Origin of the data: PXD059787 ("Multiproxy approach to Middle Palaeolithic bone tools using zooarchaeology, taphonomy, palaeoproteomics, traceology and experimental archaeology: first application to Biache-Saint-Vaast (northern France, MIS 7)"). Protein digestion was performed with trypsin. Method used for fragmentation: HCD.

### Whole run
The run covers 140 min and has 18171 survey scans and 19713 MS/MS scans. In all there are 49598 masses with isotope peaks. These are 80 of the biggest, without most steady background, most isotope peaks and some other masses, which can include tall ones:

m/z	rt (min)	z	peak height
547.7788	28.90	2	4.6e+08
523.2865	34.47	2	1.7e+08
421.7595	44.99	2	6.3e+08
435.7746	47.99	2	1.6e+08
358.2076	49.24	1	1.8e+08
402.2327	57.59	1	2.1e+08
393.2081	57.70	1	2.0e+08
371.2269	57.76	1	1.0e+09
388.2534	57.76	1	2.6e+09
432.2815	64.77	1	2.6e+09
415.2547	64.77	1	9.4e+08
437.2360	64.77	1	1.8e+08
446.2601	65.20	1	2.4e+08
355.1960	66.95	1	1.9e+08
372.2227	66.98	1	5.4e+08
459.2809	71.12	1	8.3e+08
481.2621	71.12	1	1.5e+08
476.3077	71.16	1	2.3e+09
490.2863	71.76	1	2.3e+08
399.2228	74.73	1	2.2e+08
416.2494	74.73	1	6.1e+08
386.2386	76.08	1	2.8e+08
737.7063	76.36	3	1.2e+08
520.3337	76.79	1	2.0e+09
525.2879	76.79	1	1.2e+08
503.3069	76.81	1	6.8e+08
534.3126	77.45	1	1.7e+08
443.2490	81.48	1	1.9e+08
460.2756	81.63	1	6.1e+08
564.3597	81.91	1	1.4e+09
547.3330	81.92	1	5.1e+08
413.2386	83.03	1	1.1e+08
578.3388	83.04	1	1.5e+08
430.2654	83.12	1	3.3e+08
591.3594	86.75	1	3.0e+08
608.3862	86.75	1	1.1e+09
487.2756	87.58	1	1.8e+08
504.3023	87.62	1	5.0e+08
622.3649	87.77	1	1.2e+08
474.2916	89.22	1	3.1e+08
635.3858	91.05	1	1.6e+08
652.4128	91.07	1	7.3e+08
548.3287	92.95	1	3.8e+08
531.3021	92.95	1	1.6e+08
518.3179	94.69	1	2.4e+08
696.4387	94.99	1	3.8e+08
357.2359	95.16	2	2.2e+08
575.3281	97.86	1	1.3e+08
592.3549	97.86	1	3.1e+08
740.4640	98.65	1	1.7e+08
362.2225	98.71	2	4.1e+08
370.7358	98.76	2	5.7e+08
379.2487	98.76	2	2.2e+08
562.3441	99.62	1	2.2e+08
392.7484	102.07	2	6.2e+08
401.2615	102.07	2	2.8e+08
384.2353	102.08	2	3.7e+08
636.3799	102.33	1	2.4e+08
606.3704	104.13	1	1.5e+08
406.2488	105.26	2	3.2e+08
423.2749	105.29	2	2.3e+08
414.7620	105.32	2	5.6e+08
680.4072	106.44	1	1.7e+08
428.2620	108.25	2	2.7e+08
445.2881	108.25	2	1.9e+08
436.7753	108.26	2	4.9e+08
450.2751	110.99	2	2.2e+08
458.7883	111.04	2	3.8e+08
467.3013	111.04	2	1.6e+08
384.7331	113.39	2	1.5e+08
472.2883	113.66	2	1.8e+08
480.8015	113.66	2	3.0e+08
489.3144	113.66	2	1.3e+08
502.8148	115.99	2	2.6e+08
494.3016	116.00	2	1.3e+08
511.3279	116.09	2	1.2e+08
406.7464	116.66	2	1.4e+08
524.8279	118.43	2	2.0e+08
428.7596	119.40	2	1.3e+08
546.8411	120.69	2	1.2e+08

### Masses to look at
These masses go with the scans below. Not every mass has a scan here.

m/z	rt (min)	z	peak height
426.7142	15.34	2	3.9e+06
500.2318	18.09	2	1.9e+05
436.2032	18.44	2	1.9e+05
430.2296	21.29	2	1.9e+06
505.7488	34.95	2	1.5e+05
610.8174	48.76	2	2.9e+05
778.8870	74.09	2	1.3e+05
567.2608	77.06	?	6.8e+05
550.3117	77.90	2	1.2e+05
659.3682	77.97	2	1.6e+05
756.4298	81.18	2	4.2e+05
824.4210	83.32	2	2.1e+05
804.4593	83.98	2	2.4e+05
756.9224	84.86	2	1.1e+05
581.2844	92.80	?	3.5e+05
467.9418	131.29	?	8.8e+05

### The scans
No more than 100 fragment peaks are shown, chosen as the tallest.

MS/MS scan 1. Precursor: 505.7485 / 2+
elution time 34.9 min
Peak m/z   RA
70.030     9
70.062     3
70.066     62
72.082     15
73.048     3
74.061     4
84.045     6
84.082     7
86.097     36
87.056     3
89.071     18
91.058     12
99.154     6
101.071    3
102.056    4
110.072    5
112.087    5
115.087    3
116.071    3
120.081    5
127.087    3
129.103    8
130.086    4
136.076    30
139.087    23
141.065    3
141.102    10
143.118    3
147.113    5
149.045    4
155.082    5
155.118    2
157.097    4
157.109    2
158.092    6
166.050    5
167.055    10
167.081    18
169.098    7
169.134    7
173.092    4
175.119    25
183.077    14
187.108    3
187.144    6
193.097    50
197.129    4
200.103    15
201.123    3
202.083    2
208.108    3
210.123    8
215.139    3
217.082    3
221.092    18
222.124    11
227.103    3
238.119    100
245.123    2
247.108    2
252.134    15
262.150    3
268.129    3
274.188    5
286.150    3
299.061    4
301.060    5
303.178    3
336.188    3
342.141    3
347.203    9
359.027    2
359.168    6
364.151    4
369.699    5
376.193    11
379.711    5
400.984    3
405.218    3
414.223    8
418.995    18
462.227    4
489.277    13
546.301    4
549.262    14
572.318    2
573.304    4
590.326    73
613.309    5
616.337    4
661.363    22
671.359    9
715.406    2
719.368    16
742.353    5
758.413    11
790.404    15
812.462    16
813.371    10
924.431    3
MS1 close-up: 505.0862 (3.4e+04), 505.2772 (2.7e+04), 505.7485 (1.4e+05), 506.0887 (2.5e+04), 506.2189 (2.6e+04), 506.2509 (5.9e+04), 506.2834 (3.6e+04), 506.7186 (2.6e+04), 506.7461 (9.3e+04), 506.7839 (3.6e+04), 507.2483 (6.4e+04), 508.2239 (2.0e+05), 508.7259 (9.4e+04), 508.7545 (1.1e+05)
Rank 1: GYAGLSDTAR
Certainty: 0.99
Runners-up: n/a
Ions assigned:
| m/z | ion |
|---|---|
| 193.097 | a2 |
| 86.097 | L/I immonium |
| 136.076 | Y immonium |
| 175.119 | y1 |
| 221.092 | b2 |
| 719.368 | y7 |
| 790.404 | y8 |
| 549.262 | b6 |
| 347.203 | y3 |
| 158.092 | y1-NH3 |
| 112.087 | R-NH3 immonium |
| 74.061 | T immonium |
| 462.227 | b5 |
| 157.109 | y1-H2O |

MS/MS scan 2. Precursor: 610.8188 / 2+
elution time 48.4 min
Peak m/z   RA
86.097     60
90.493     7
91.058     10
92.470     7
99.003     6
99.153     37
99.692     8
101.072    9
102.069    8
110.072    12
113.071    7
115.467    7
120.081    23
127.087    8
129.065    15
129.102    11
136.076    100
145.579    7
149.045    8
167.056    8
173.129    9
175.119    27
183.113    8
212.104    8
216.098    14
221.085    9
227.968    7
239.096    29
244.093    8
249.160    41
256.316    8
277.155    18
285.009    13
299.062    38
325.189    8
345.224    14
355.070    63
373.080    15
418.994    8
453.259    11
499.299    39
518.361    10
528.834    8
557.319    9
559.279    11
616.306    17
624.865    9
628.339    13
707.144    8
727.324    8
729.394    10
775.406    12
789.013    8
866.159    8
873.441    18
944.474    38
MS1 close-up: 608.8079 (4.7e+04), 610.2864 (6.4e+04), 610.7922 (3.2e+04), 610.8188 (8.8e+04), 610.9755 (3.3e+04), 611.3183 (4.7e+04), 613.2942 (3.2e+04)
Rank 1: YLAGSLGPEGTR
Certainty: 0.98
Runners-up: n/a
Ions assigned:
| m/z | ion |
|---|---|
| 136.076 | Y immonium |
| 86.097 | L/I immonium |
| 249.160 | a2 |
| 944.474 | y10 |
| 175.119 | y1 |
| 277.155 | b2 |
| 873.441 | y9 |
| 616.306 | y6 |
| 216.098 | internal AGS |
| 559.279 | y5 |
| 729.394 | y7 |

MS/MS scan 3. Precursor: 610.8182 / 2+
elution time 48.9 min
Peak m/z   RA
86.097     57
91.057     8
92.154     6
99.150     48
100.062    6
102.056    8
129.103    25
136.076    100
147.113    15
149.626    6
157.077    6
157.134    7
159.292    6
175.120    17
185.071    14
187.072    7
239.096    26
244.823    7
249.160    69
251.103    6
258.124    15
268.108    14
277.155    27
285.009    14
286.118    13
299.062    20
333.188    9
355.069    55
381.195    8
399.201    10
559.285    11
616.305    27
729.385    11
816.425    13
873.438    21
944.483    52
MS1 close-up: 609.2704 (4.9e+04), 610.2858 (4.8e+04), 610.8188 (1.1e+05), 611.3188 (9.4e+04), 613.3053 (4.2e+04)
Same precursor as scan 2. Recurring here: scan 2's b2, y1, y5, y6, y7, y9 and y10.
Rank 1: YLAGSLGPEGTR
Certainty: 0.99
Runners-up: n/a
Ions assigned:
| m/z | ion |
|---|---|
| 136.076 | Y immonium |
| 249.160 | a2 |
| 86.097 | L/I immonium |
| 944.483 | y10 |
| 277.155 | b2 |
| 616.305 | y6 |
| 873.438 | y9 |
| 175.120 | y1 |
| 816.425 | y8 |
| 559.285 | y5 |
| 729.385 | y7 |
| 333.188 | y3 |
| 102.056 | E immonium |
| 187.072 | internal EG |

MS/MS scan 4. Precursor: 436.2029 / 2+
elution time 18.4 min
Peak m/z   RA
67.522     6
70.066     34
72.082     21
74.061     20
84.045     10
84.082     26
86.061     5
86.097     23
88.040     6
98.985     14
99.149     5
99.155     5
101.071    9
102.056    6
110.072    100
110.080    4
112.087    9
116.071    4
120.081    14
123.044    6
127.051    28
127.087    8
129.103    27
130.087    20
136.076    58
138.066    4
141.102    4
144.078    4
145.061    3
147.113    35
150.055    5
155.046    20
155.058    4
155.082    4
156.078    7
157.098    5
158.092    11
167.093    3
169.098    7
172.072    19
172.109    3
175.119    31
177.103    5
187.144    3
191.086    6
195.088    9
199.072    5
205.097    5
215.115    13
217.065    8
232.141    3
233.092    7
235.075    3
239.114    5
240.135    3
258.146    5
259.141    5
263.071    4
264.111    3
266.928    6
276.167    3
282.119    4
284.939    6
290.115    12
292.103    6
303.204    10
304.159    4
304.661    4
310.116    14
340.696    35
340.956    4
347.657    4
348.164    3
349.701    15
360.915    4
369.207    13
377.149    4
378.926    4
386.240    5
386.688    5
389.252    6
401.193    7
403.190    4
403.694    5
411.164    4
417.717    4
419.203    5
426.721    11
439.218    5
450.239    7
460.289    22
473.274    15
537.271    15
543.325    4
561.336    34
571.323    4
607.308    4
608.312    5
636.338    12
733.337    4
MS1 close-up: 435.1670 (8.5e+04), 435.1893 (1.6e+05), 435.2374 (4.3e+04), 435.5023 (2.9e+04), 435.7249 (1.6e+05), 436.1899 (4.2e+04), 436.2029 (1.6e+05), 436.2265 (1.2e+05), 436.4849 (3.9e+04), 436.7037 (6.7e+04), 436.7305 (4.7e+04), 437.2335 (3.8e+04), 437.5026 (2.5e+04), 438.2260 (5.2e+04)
Rank 1: GNYSM(ox)GVK
Certainty: 0.99
Runners-up: n/a
Ions assigned:
| m/z | ion |
|---|---|
| 136.076 | Y immonium |
| 147.113 | y1 |
| 129.103 | y1-H2O |
| 84.082 | K-NH3 immonium |
| 72.082 | V immonium |
| 155.046 | b2-NH3 |
| 130.087 | y1-NH3 |
| 172.072 | b2 |
| 473.274 | y5-CH4SO |
| 537.271 | y5 |
| 636.338 | y6-CH4SO |
| 303.204 | y3 |
| 450.239 | y4 |
| 386.240 | y4-CH4SO |
| 144.078 | a2 |

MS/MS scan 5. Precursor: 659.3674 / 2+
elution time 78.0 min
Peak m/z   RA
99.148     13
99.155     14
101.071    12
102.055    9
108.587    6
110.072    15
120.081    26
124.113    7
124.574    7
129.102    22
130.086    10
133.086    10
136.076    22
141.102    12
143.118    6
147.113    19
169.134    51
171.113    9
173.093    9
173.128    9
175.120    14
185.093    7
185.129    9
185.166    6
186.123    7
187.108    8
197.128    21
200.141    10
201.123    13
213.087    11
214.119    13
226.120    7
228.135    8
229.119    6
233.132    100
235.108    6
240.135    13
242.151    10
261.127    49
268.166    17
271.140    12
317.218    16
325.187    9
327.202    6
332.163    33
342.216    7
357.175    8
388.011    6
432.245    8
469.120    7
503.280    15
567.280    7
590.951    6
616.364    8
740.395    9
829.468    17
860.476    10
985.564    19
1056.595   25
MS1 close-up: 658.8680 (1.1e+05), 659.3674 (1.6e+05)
Rank 1: M(ox)LAGVNVLADAVK at M+1
Certainty: 0.99
Runners-up: n/a
Ions assigned:
| m/z | ion |
|---|---|
| 233.132 | a2 |
| 261.127 | b2 |
| 332.163 | b3 |
| 1056.595 | y11 |
| 129.102 | y1-H2O |
| 197.128 | b2-CH4SO |
| 147.113 | y1 |
| 985.564 | y10 |
| 268.166 | b3-CH4SO |
| 829.468 | y8 |
| 317.218 | y3 |
| 503.280 | y5 |
| 271.140 | internal GVN |
| 130.086 | y1-NH3 |
| 242.151 | internal LAG |
| 325.187 | b4-CH4SO |
| 432.245 | y4 |
| 616.364 | y6 |
| 357.175 | internal ADAV |
| 228.135 | internal AGV |
| 327.202 | internal NVL |

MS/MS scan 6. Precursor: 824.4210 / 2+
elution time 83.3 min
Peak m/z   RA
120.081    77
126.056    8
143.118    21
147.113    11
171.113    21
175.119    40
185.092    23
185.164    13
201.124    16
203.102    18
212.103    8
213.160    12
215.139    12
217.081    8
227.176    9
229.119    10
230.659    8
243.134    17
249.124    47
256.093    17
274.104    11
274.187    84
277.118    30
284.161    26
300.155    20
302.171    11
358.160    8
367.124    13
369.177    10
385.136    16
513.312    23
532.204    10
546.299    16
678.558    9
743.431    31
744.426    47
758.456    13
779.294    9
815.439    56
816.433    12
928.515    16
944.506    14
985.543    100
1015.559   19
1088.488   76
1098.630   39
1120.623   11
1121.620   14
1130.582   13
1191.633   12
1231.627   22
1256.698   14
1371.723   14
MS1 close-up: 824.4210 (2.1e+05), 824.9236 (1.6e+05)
Rank 1: FEDGTLGLAQNLDVR
Certainty: 0.99
Runners-up: n/a
Ions assigned:
| m/z | ion |
|---|---|
| 985.543 | y9 |
| 274.187 | y2 |
| 120.081 | F immonium |
| 815.439 | y7 |
| 249.124 | a2 |
| 175.119 | y1 |
| 1098.630 | y10 |
| 277.118 | b2 |
| 171.113 | internal LG |
| 143.118 | internal LG-CO |
| 256.093 | internal DGT-H2O |
| 201.124 | internal LD-CO |
| 928.515 | y8 |
| 1371.723 | y13 |
| 1256.698 | y12 |
| 215.139 | internal TL |
| 274.104 | internal DGT |
| 532.204 | b5-H2O |
| 229.119 | internal LD |

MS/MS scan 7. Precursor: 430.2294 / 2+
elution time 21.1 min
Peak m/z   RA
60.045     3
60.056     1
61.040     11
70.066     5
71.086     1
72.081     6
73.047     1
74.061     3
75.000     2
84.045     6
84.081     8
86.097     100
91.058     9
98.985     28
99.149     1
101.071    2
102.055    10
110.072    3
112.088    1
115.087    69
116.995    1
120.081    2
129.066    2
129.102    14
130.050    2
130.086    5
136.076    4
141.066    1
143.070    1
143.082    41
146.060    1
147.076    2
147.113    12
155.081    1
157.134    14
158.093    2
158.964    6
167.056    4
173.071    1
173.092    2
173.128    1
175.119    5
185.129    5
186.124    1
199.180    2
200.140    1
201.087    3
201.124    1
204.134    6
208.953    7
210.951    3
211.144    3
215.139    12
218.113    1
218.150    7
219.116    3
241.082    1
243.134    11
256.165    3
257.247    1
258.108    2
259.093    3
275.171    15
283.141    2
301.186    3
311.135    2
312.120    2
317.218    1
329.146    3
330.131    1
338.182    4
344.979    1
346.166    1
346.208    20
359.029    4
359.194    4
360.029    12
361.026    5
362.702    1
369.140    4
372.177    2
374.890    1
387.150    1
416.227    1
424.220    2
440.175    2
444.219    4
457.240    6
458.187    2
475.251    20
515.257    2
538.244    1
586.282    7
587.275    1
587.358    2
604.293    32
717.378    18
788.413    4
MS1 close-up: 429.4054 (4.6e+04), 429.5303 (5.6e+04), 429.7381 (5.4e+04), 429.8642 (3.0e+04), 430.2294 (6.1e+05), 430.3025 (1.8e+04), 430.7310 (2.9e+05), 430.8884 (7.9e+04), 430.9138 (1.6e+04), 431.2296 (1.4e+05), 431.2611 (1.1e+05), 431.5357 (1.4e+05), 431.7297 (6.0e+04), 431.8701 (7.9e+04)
Rank 1: AALEEAGAK
Certainty: 0.99
Runners-up: n/a
Ions assigned:
| m/z | ion |
|---|---|
| 86.097 | L/I immonium |
| 115.087 | a2 |
| 143.082 | b2 |
| 604.293 | y6 |
| 346.208 | y4 |
| 475.251 | y5 |
| 717.378 | y7 |
| 275.171 | y3 |
| 129.102 | y1-H2O |
| 157.134 | internal AL-CO |
| 215.139 | internal LE-CO |
| 147.113 | y1 |
| 243.134 | internal LE |
| 102.055 | E immonium |
| 84.081 | K-NH3 immonium |
| 586.282 | y6-H2O |
| 218.150 | y2 |
| 84.045 | E-H2O immonium |
| 457.240 | y5-H2O |
| 185.129 | internal AL |
| 130.086 | y1-NH3 |
| 788.413 | y8 |
| 359.194 | y7++ |
| 256.165 | b3 |
| 201.087 | internal EA |
| 259.093 | internal EE |
| 329.146 | internal EAGA |
| 173.092 | internal EA-CO |
| 372.177 | internal LEE |
| 101.071 | internal AG-CO |
| 312.120 | internal EEA-H2O |
| 258.108 | internal EAG |
| 129.066 | internal AG |
| 387.150 | internal EEAG |
| 201.124 | y2-NH3 |
| 330.131 | internal EEA |
| 241.082 | internal EE-H2O |
| 200.140 | y2-H2O |

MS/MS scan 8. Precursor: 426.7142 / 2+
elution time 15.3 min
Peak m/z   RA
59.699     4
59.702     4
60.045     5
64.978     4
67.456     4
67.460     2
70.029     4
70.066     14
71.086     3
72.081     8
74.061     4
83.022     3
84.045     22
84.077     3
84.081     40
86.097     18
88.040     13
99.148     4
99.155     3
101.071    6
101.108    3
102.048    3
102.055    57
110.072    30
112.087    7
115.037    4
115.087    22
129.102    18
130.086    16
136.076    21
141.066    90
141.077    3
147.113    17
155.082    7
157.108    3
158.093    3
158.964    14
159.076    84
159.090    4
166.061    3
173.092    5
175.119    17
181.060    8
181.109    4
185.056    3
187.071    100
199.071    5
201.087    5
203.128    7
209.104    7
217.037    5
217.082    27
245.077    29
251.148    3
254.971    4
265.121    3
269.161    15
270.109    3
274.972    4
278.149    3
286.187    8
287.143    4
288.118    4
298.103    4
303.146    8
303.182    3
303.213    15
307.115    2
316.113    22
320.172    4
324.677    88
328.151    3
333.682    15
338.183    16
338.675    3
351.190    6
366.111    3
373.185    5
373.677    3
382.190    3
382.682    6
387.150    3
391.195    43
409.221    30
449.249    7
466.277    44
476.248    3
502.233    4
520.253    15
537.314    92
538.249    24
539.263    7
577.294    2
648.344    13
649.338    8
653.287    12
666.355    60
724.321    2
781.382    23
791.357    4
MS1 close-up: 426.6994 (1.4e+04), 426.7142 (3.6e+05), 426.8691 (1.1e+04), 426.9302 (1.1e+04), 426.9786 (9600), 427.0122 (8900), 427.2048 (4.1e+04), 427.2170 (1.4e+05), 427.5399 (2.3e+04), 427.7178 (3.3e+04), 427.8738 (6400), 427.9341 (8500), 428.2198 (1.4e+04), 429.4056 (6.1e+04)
Rank 1: ADEAYRK
Certainty: 0.99
Runners-up: n/a
Ions assigned:
| m/z | ion |
|---|---|
| 187.071 | b2 |
| 537.314 | y4 |
| 324.677 | y5-H2O++ |
| 159.076 | a2 |
| 666.355 | y5 |
| 102.055 | E immonium |
| 466.277 | y3 |
| 391.195 | y6++ |
| 84.081 | K-NH3 immonium |
| 245.077 | internal DE |
| 217.082 | internal DE-CO |
| 781.382 | y6 |
| 316.113 | b3 |
| 84.045 | E-H2O immonium |
| 136.076 | Y immonium |
| 129.102 | y1-H2O |
| 147.113 | y1 |
| 130.086 | y1-NH3 |
| 269.161 | y4++ |
| 333.682 | y5++ |
| 520.253 | internal EAYR |
| 303.213 | y2 |
| 648.344 | y5-H2O |
| 88.040 | D immonium |
| 286.187 | y2-NH3 |
| 449.249 | y3-NH3 |
| 112.087 | R-NH3 immonium |
| 382.682 | y6-NH3++ |
| 201.087 | internal EA |
| 173.092 | internal EA-CO |
| 298.103 | b3-H2O |
| 320.172 | internal YR |
| 288.118 | a3 |
| 101.108 | K immonium |
| 387.150 | b4 |
| 382.190 | y6-H2O++ |

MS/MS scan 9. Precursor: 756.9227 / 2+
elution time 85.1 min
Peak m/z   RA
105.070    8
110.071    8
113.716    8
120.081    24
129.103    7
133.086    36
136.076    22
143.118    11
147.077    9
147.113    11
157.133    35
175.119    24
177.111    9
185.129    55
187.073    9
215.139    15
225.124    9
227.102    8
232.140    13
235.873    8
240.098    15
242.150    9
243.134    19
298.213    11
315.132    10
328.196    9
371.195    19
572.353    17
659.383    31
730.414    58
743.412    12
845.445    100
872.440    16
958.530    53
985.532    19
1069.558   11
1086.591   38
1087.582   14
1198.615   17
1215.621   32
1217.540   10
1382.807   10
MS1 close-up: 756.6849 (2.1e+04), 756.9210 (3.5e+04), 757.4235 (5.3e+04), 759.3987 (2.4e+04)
Rank 1: LAIEQIN(deam)ASGGILGR
Certainty: 0.99
Runners-up: n/a
Ions assigned:
| m/z | ion |
|---|---|
| 845.445 | y9 |
| 730.414 | y8 |
| 185.129 | b2 |
| 958.530 | y10 |
| 1086.591 | y11 |
| 157.133 | a2 |
| 1215.621 | y12 |
| 659.383 | y7 |
| 175.119 | y1 |
| 371.195 | internal IEQ |
| 243.134 | internal IE |
| 1198.615 | y12-NH3 |
| 572.353 | y6 |
| 215.139 | internal IE-CO |
| 232.140 | y2 |
| 1069.558 | y11-NH3 |
| 298.213 | b3 |
| 187.073 | internal N(deam)A |
| 225.124 | internal IE-H2O |
| 328.196 | y3-NH3 |
| 242.150 | internal QI |

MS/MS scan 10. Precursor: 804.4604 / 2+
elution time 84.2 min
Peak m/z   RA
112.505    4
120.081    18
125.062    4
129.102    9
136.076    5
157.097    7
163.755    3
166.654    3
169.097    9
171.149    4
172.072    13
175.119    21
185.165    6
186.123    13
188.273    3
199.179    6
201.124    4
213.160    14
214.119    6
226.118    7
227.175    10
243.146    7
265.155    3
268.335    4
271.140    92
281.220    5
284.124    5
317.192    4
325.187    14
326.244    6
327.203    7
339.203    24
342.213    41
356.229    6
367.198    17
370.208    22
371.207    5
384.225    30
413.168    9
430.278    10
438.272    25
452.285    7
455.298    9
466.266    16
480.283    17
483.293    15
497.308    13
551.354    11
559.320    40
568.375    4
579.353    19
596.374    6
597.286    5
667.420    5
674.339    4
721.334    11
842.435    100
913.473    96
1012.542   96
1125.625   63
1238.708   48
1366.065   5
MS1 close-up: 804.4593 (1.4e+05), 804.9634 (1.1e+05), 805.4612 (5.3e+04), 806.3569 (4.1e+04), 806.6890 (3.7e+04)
Rank 1: VGNVLLVAPADEIAAR
Certainty: 0.99
Runners-up: n/a
Ions assigned:
| m/z | ion |
|---|---|
| 842.435 | y8 |
| 913.473 | y9 |
| 1012.542 | y10 |
| 271.140 | b3 |
| 1125.625 | y11 |
| 1238.708 | y12 |
| 342.213 | a4 |
| 559.320 | y5 |
| 384.225 | internal GNVL |
| 339.203 | internal VAPA |
| 370.208 | b4 |
| 175.119 | y1 |
| 579.353 | b6-NH3 |
| 466.266 | b5-NH3 |
| 483.293 | b5 |
| 213.160 | internal VL |
| 186.123 | internal NV-CO |
| 172.072 | internal GN |
| 227.175 | internal LL |
| 430.278 | y4 |
| 169.097 | internal AP |
| 455.298 | a5 |
| 413.168 | internal PADE |
| 129.102 | a2 |
| 243.146 | a3 |
| 327.203 | internal NVL |
| 157.097 | b2 |
| 185.165 | internal VL-CO |
| 596.374 | b6 |
| 214.119 | internal NV |
| 199.179 | internal LL-CO |
| 326.244 | internal VLL |
| 284.124 | internal PAD |
| 597.286 | internal PADEIA |
| 674.339 | y6 |
| 317.192 | y3 |

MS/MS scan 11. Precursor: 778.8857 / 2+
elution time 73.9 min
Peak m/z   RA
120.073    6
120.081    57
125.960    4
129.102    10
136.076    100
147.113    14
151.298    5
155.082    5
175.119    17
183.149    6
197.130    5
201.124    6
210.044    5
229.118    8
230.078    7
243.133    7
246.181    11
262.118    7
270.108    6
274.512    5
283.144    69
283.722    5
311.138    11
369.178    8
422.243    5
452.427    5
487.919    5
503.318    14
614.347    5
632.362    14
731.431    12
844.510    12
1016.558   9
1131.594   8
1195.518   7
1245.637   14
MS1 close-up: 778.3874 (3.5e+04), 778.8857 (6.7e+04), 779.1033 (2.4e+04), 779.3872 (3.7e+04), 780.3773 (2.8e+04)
Rank 1: YFNDGDLVEGTVVK at M+1
Certainty: 0.99
Runners-up: n/a
Ions assigned:
| m/z | ion |
|---|---|
| 136.076 | Y immonium |
| 283.144 | a2 |
| 120.081 | F immonium |
| 147.113 | y1 |
| 632.362 | y6 |
| 503.318 | y5 |
| 1245.637 | y12 |
| 731.431 | y7 |
| 844.510 | y8 |
| 246.181 | y2 |
| 311.138 | b2 |
| 129.102 | y1-H2O |
| 1016.558 | y10 |
| 229.118 | internal DL |
| 1131.594 | y11 |
| 230.078 | internal ND |
| 262.118 | internal FN |
| 201.124 | internal TV |
| 614.347 | y6-H2O |

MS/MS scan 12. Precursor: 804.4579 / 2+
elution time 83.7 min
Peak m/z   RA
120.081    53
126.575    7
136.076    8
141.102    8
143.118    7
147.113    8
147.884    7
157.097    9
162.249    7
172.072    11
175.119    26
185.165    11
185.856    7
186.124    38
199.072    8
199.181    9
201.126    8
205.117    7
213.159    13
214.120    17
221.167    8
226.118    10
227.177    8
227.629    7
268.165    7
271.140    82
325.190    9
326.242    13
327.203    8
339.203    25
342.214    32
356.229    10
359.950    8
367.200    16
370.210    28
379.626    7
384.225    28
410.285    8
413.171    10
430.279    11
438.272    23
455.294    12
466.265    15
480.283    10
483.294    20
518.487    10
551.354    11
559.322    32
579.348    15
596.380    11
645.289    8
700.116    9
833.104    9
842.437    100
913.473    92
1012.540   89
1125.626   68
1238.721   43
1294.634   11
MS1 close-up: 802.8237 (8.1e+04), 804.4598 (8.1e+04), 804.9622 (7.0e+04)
Same precursor as scan 10. The peaks in common include scan 10's y1, y4, y5, y8, y9, y10, y11 and y12.
Rank 1: VGNVLLVAPADEIAAR
Certainty: 0.99
Runners-up: n/a
Ions assigned:
| m/z | ion |
|---|---|
| 842.437 | y8 |
| 913.473 | y9 |
| 1012.540 | y10 |
| 271.140 | b3 |
| 1125.626 | y11 |
| 1238.721 | y12 |
| 186.124 | internal NV-CO |
| 559.322 | y5 |
| 342.214 | a4 |
| 384.225 | internal GNVL |
| 370.210 | b4 |
| 175.119 | y1 |
| 339.203 | internal VAPA |
| 483.294 | b5 |
| 214.120 | internal NV |
| 579.348 | b6-NH3 |
| 466.265 | b5-NH3 |
| 213.159 | internal VL |
| 430.279 | y4 |
| 172.072 | internal GN |
| 185.165 | internal VL-CO |
| 596.380 | b6 |
| 199.181 | internal LL-CO |
| 157.097 | b2 |
| 327.203 | internal NVL |
| 227.177 | internal LL |
| 268.165 | internal VAP |

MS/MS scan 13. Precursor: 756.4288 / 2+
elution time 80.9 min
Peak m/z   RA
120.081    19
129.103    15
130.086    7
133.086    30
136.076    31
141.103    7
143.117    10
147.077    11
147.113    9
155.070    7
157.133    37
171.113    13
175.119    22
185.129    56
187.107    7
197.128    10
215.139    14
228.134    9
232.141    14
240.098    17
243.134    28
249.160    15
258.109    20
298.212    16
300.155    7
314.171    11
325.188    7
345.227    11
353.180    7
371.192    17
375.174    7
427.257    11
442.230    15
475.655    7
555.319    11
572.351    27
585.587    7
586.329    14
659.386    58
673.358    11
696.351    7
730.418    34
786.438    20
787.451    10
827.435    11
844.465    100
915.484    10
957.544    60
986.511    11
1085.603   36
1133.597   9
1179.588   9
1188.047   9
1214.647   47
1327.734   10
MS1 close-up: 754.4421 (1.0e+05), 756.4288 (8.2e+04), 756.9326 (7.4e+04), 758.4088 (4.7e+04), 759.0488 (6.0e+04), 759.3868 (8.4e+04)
Against scan 9, this peptide measures about 0.99 Da lighter. The peaks in common include that scan's b2, b3, y1, y2, y6, y7 and y8. Shifted by that mass: that scan's y9 to 844.465, y10 to 957.544, y11 to 1085.603, y12 to 1214.647.
Rank 1: LAIEQINASGGILGR
Certainty: 0.99
Runners-up: n/a
Ions assigned:
| m/z | ion |
|---|---|
| 844.465 | y9 |
| 957.544 | y10 |
| 659.386 | y7 |
| 185.129 | b2 |
| 1214.647 | y12 |
| 157.133 | a2 |
| 1085.603 | y11 |
| 730.418 | y8 |
| 243.134 | internal IE |
| 572.351 | y6 |
| 175.119 | y1 |
| 258.109 | internal EQ |
| 371.192 | internal IEQ |
| 240.098 | internal EQ-H2O |
| 298.212 | b3 |
| 442.230 | internal AIEQ |
| 232.141 | y2 |
| 215.139 | internal IE-CO |
| 171.113 | internal GI |
| 345.227 | y3 |
| 314.171 | internal AIE |
| 555.319 | b5 |
| 827.435 | y9-NH3 |
| 427.257 | b4 |
| 1327.734 | y13 |
| 143.117 | internal GI-CO |
| 228.134 | internal IN |
| 353.180 | internal IEQ-H2O |

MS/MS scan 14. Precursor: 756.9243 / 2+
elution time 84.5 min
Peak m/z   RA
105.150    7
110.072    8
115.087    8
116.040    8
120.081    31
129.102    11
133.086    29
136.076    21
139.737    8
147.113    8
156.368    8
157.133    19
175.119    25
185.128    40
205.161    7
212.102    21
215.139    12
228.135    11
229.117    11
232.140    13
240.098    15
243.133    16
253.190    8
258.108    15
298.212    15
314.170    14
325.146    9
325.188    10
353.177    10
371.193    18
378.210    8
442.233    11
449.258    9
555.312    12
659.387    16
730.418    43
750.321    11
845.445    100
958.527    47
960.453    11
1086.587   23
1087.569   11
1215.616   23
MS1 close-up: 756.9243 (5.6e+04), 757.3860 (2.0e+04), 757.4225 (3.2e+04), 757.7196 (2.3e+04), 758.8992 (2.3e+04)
Same precursor as scan 9. Shared peaks include that scan's y1, y2, y7, y8, y9, y10, y11 and y12.
Rank 1: LAIEQIN(deam)ASGGILGR
Certainty: 0.99
Runners-up: n/a
Ions assigned:
| m/z | ion |
|---|---|
| 845.445 | y9 |
| 958.527 | y10 |
| 730.418 | y8 |
| 185.128 | b2 |
| 175.119 | y1 |
| 1215.616 | y12 |
| 1086.587 | y11 |
| 157.133 | a2 |
| 371.193 | internal IEQ |
| 243.133 | internal IE |
| 659.387 | y7 |
| 258.108 | internal EQ |
| 298.212 | b3 |
| 240.098 | internal EQ-H2O |
| 314.170 | internal AIE |
| 232.140 | y2 |
| 555.312 | b5 |
| 215.139 | internal IE-CO |
| 229.117 | internal IN(deam) |
| 228.135 | internal GGI |

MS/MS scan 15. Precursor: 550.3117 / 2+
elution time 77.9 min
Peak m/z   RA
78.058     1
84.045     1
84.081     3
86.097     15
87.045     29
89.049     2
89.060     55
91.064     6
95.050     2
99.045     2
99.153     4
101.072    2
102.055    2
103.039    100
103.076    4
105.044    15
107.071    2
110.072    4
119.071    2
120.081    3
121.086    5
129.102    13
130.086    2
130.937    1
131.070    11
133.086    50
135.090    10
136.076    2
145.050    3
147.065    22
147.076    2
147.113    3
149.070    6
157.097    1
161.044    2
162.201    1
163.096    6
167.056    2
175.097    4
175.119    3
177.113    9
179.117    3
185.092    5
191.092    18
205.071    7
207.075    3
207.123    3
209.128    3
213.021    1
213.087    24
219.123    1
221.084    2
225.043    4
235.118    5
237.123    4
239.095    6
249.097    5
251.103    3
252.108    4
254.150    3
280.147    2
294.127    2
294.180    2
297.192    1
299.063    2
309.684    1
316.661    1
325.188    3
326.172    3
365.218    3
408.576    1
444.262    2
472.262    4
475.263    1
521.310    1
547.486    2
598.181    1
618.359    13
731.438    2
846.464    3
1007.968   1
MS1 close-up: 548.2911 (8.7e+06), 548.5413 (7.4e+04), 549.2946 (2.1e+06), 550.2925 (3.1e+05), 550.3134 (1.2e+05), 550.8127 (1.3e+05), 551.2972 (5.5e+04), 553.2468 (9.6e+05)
Rank 1: GVPDIPGVAFK
Certainty: 0.90
Runners-up: n/a
Ions assigned:
| m/z | ion |
|---|---|
| 86.097 | L/I immonium |
| 129.102 | a2 |
| 618.359 | y6 |
| 472.262 | y9++ |
| 365.218 | y3 |
| 147.113 | y1 |
| 120.081 | F immonium |
| 846.464 | y8 |
| 84.081 | K-NH3 immonium |
| 254.150 | b3 |
| 731.438 | y7 |
| 130.086 | y1-NH3 |
| 294.180 | y2 |
| 309.684 | y6++ |
| 157.097 | b2 |
| 521.310 | y5 |

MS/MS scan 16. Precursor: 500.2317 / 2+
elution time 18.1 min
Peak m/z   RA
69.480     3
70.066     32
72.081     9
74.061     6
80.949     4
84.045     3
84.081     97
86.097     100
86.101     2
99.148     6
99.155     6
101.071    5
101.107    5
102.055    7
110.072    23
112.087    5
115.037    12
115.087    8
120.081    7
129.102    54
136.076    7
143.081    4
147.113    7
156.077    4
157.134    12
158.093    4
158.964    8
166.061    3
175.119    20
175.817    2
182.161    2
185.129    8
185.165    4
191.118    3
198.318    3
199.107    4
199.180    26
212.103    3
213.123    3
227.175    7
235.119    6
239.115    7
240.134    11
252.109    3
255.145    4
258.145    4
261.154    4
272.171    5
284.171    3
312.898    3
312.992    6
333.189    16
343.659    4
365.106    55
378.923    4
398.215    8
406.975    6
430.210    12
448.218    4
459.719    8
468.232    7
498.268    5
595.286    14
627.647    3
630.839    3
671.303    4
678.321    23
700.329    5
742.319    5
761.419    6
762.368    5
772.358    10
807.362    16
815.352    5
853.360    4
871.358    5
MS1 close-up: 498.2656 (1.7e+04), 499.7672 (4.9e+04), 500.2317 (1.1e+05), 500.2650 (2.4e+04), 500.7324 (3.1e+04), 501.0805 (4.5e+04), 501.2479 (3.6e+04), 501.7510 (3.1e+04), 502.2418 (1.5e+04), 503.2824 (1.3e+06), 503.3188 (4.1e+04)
Rank 1: KEM(ox)FDSAR
Certainty: 0.90
Runners-up: n/a
Ions assigned:
| m/z | ion |
|---|---|
| 84.081 | K-NH3 immonium |
| 678.321 | y6-CH4SO |
| 175.119 | y1 |
| 333.189 | y3 |
| 807.362 | y7-CH4SO |
| 595.286 | y5 |
| 430.210 | y4-H2O |
| 240.134 | b2-H2O |
| 468.232 | p-CH4SO++ |
| 120.081 | F immonium |
| 102.055 | E immonium |
| 101.107 | a1 |
| 742.319 | y6 |
| 112.087 | R-NH3 immonium |
| 871.358 | y7 |
| 258.145 | b2 |
| 853.360 | y7-H2O |
| 158.093 | y1-NH3 |
| 448.218 | y4 |
| 84.045 | E-H2O immonium |

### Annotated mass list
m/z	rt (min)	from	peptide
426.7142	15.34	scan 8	ADEAYRK
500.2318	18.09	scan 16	KEM(ox)FDSAR
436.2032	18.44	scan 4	GNYSM(ox)GVK
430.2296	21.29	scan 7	AALEEAGAK
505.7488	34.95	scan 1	GYAGLSDTAR
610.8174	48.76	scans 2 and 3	YLAGSLGPEGTR
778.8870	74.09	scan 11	YFNDGDLVEGTVVK at M+1
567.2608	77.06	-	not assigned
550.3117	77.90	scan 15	GVPDIPGVAFK
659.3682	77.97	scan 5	M(ox)LAGVNVLADAVK at M+1
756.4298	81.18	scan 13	LAIEQINASGGILGR
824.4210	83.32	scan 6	FEDGTLGLAQNLDVR
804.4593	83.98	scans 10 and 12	VGNVLLVAPADEIAAR
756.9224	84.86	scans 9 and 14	LAIEQIN(deam)ASGGILGR
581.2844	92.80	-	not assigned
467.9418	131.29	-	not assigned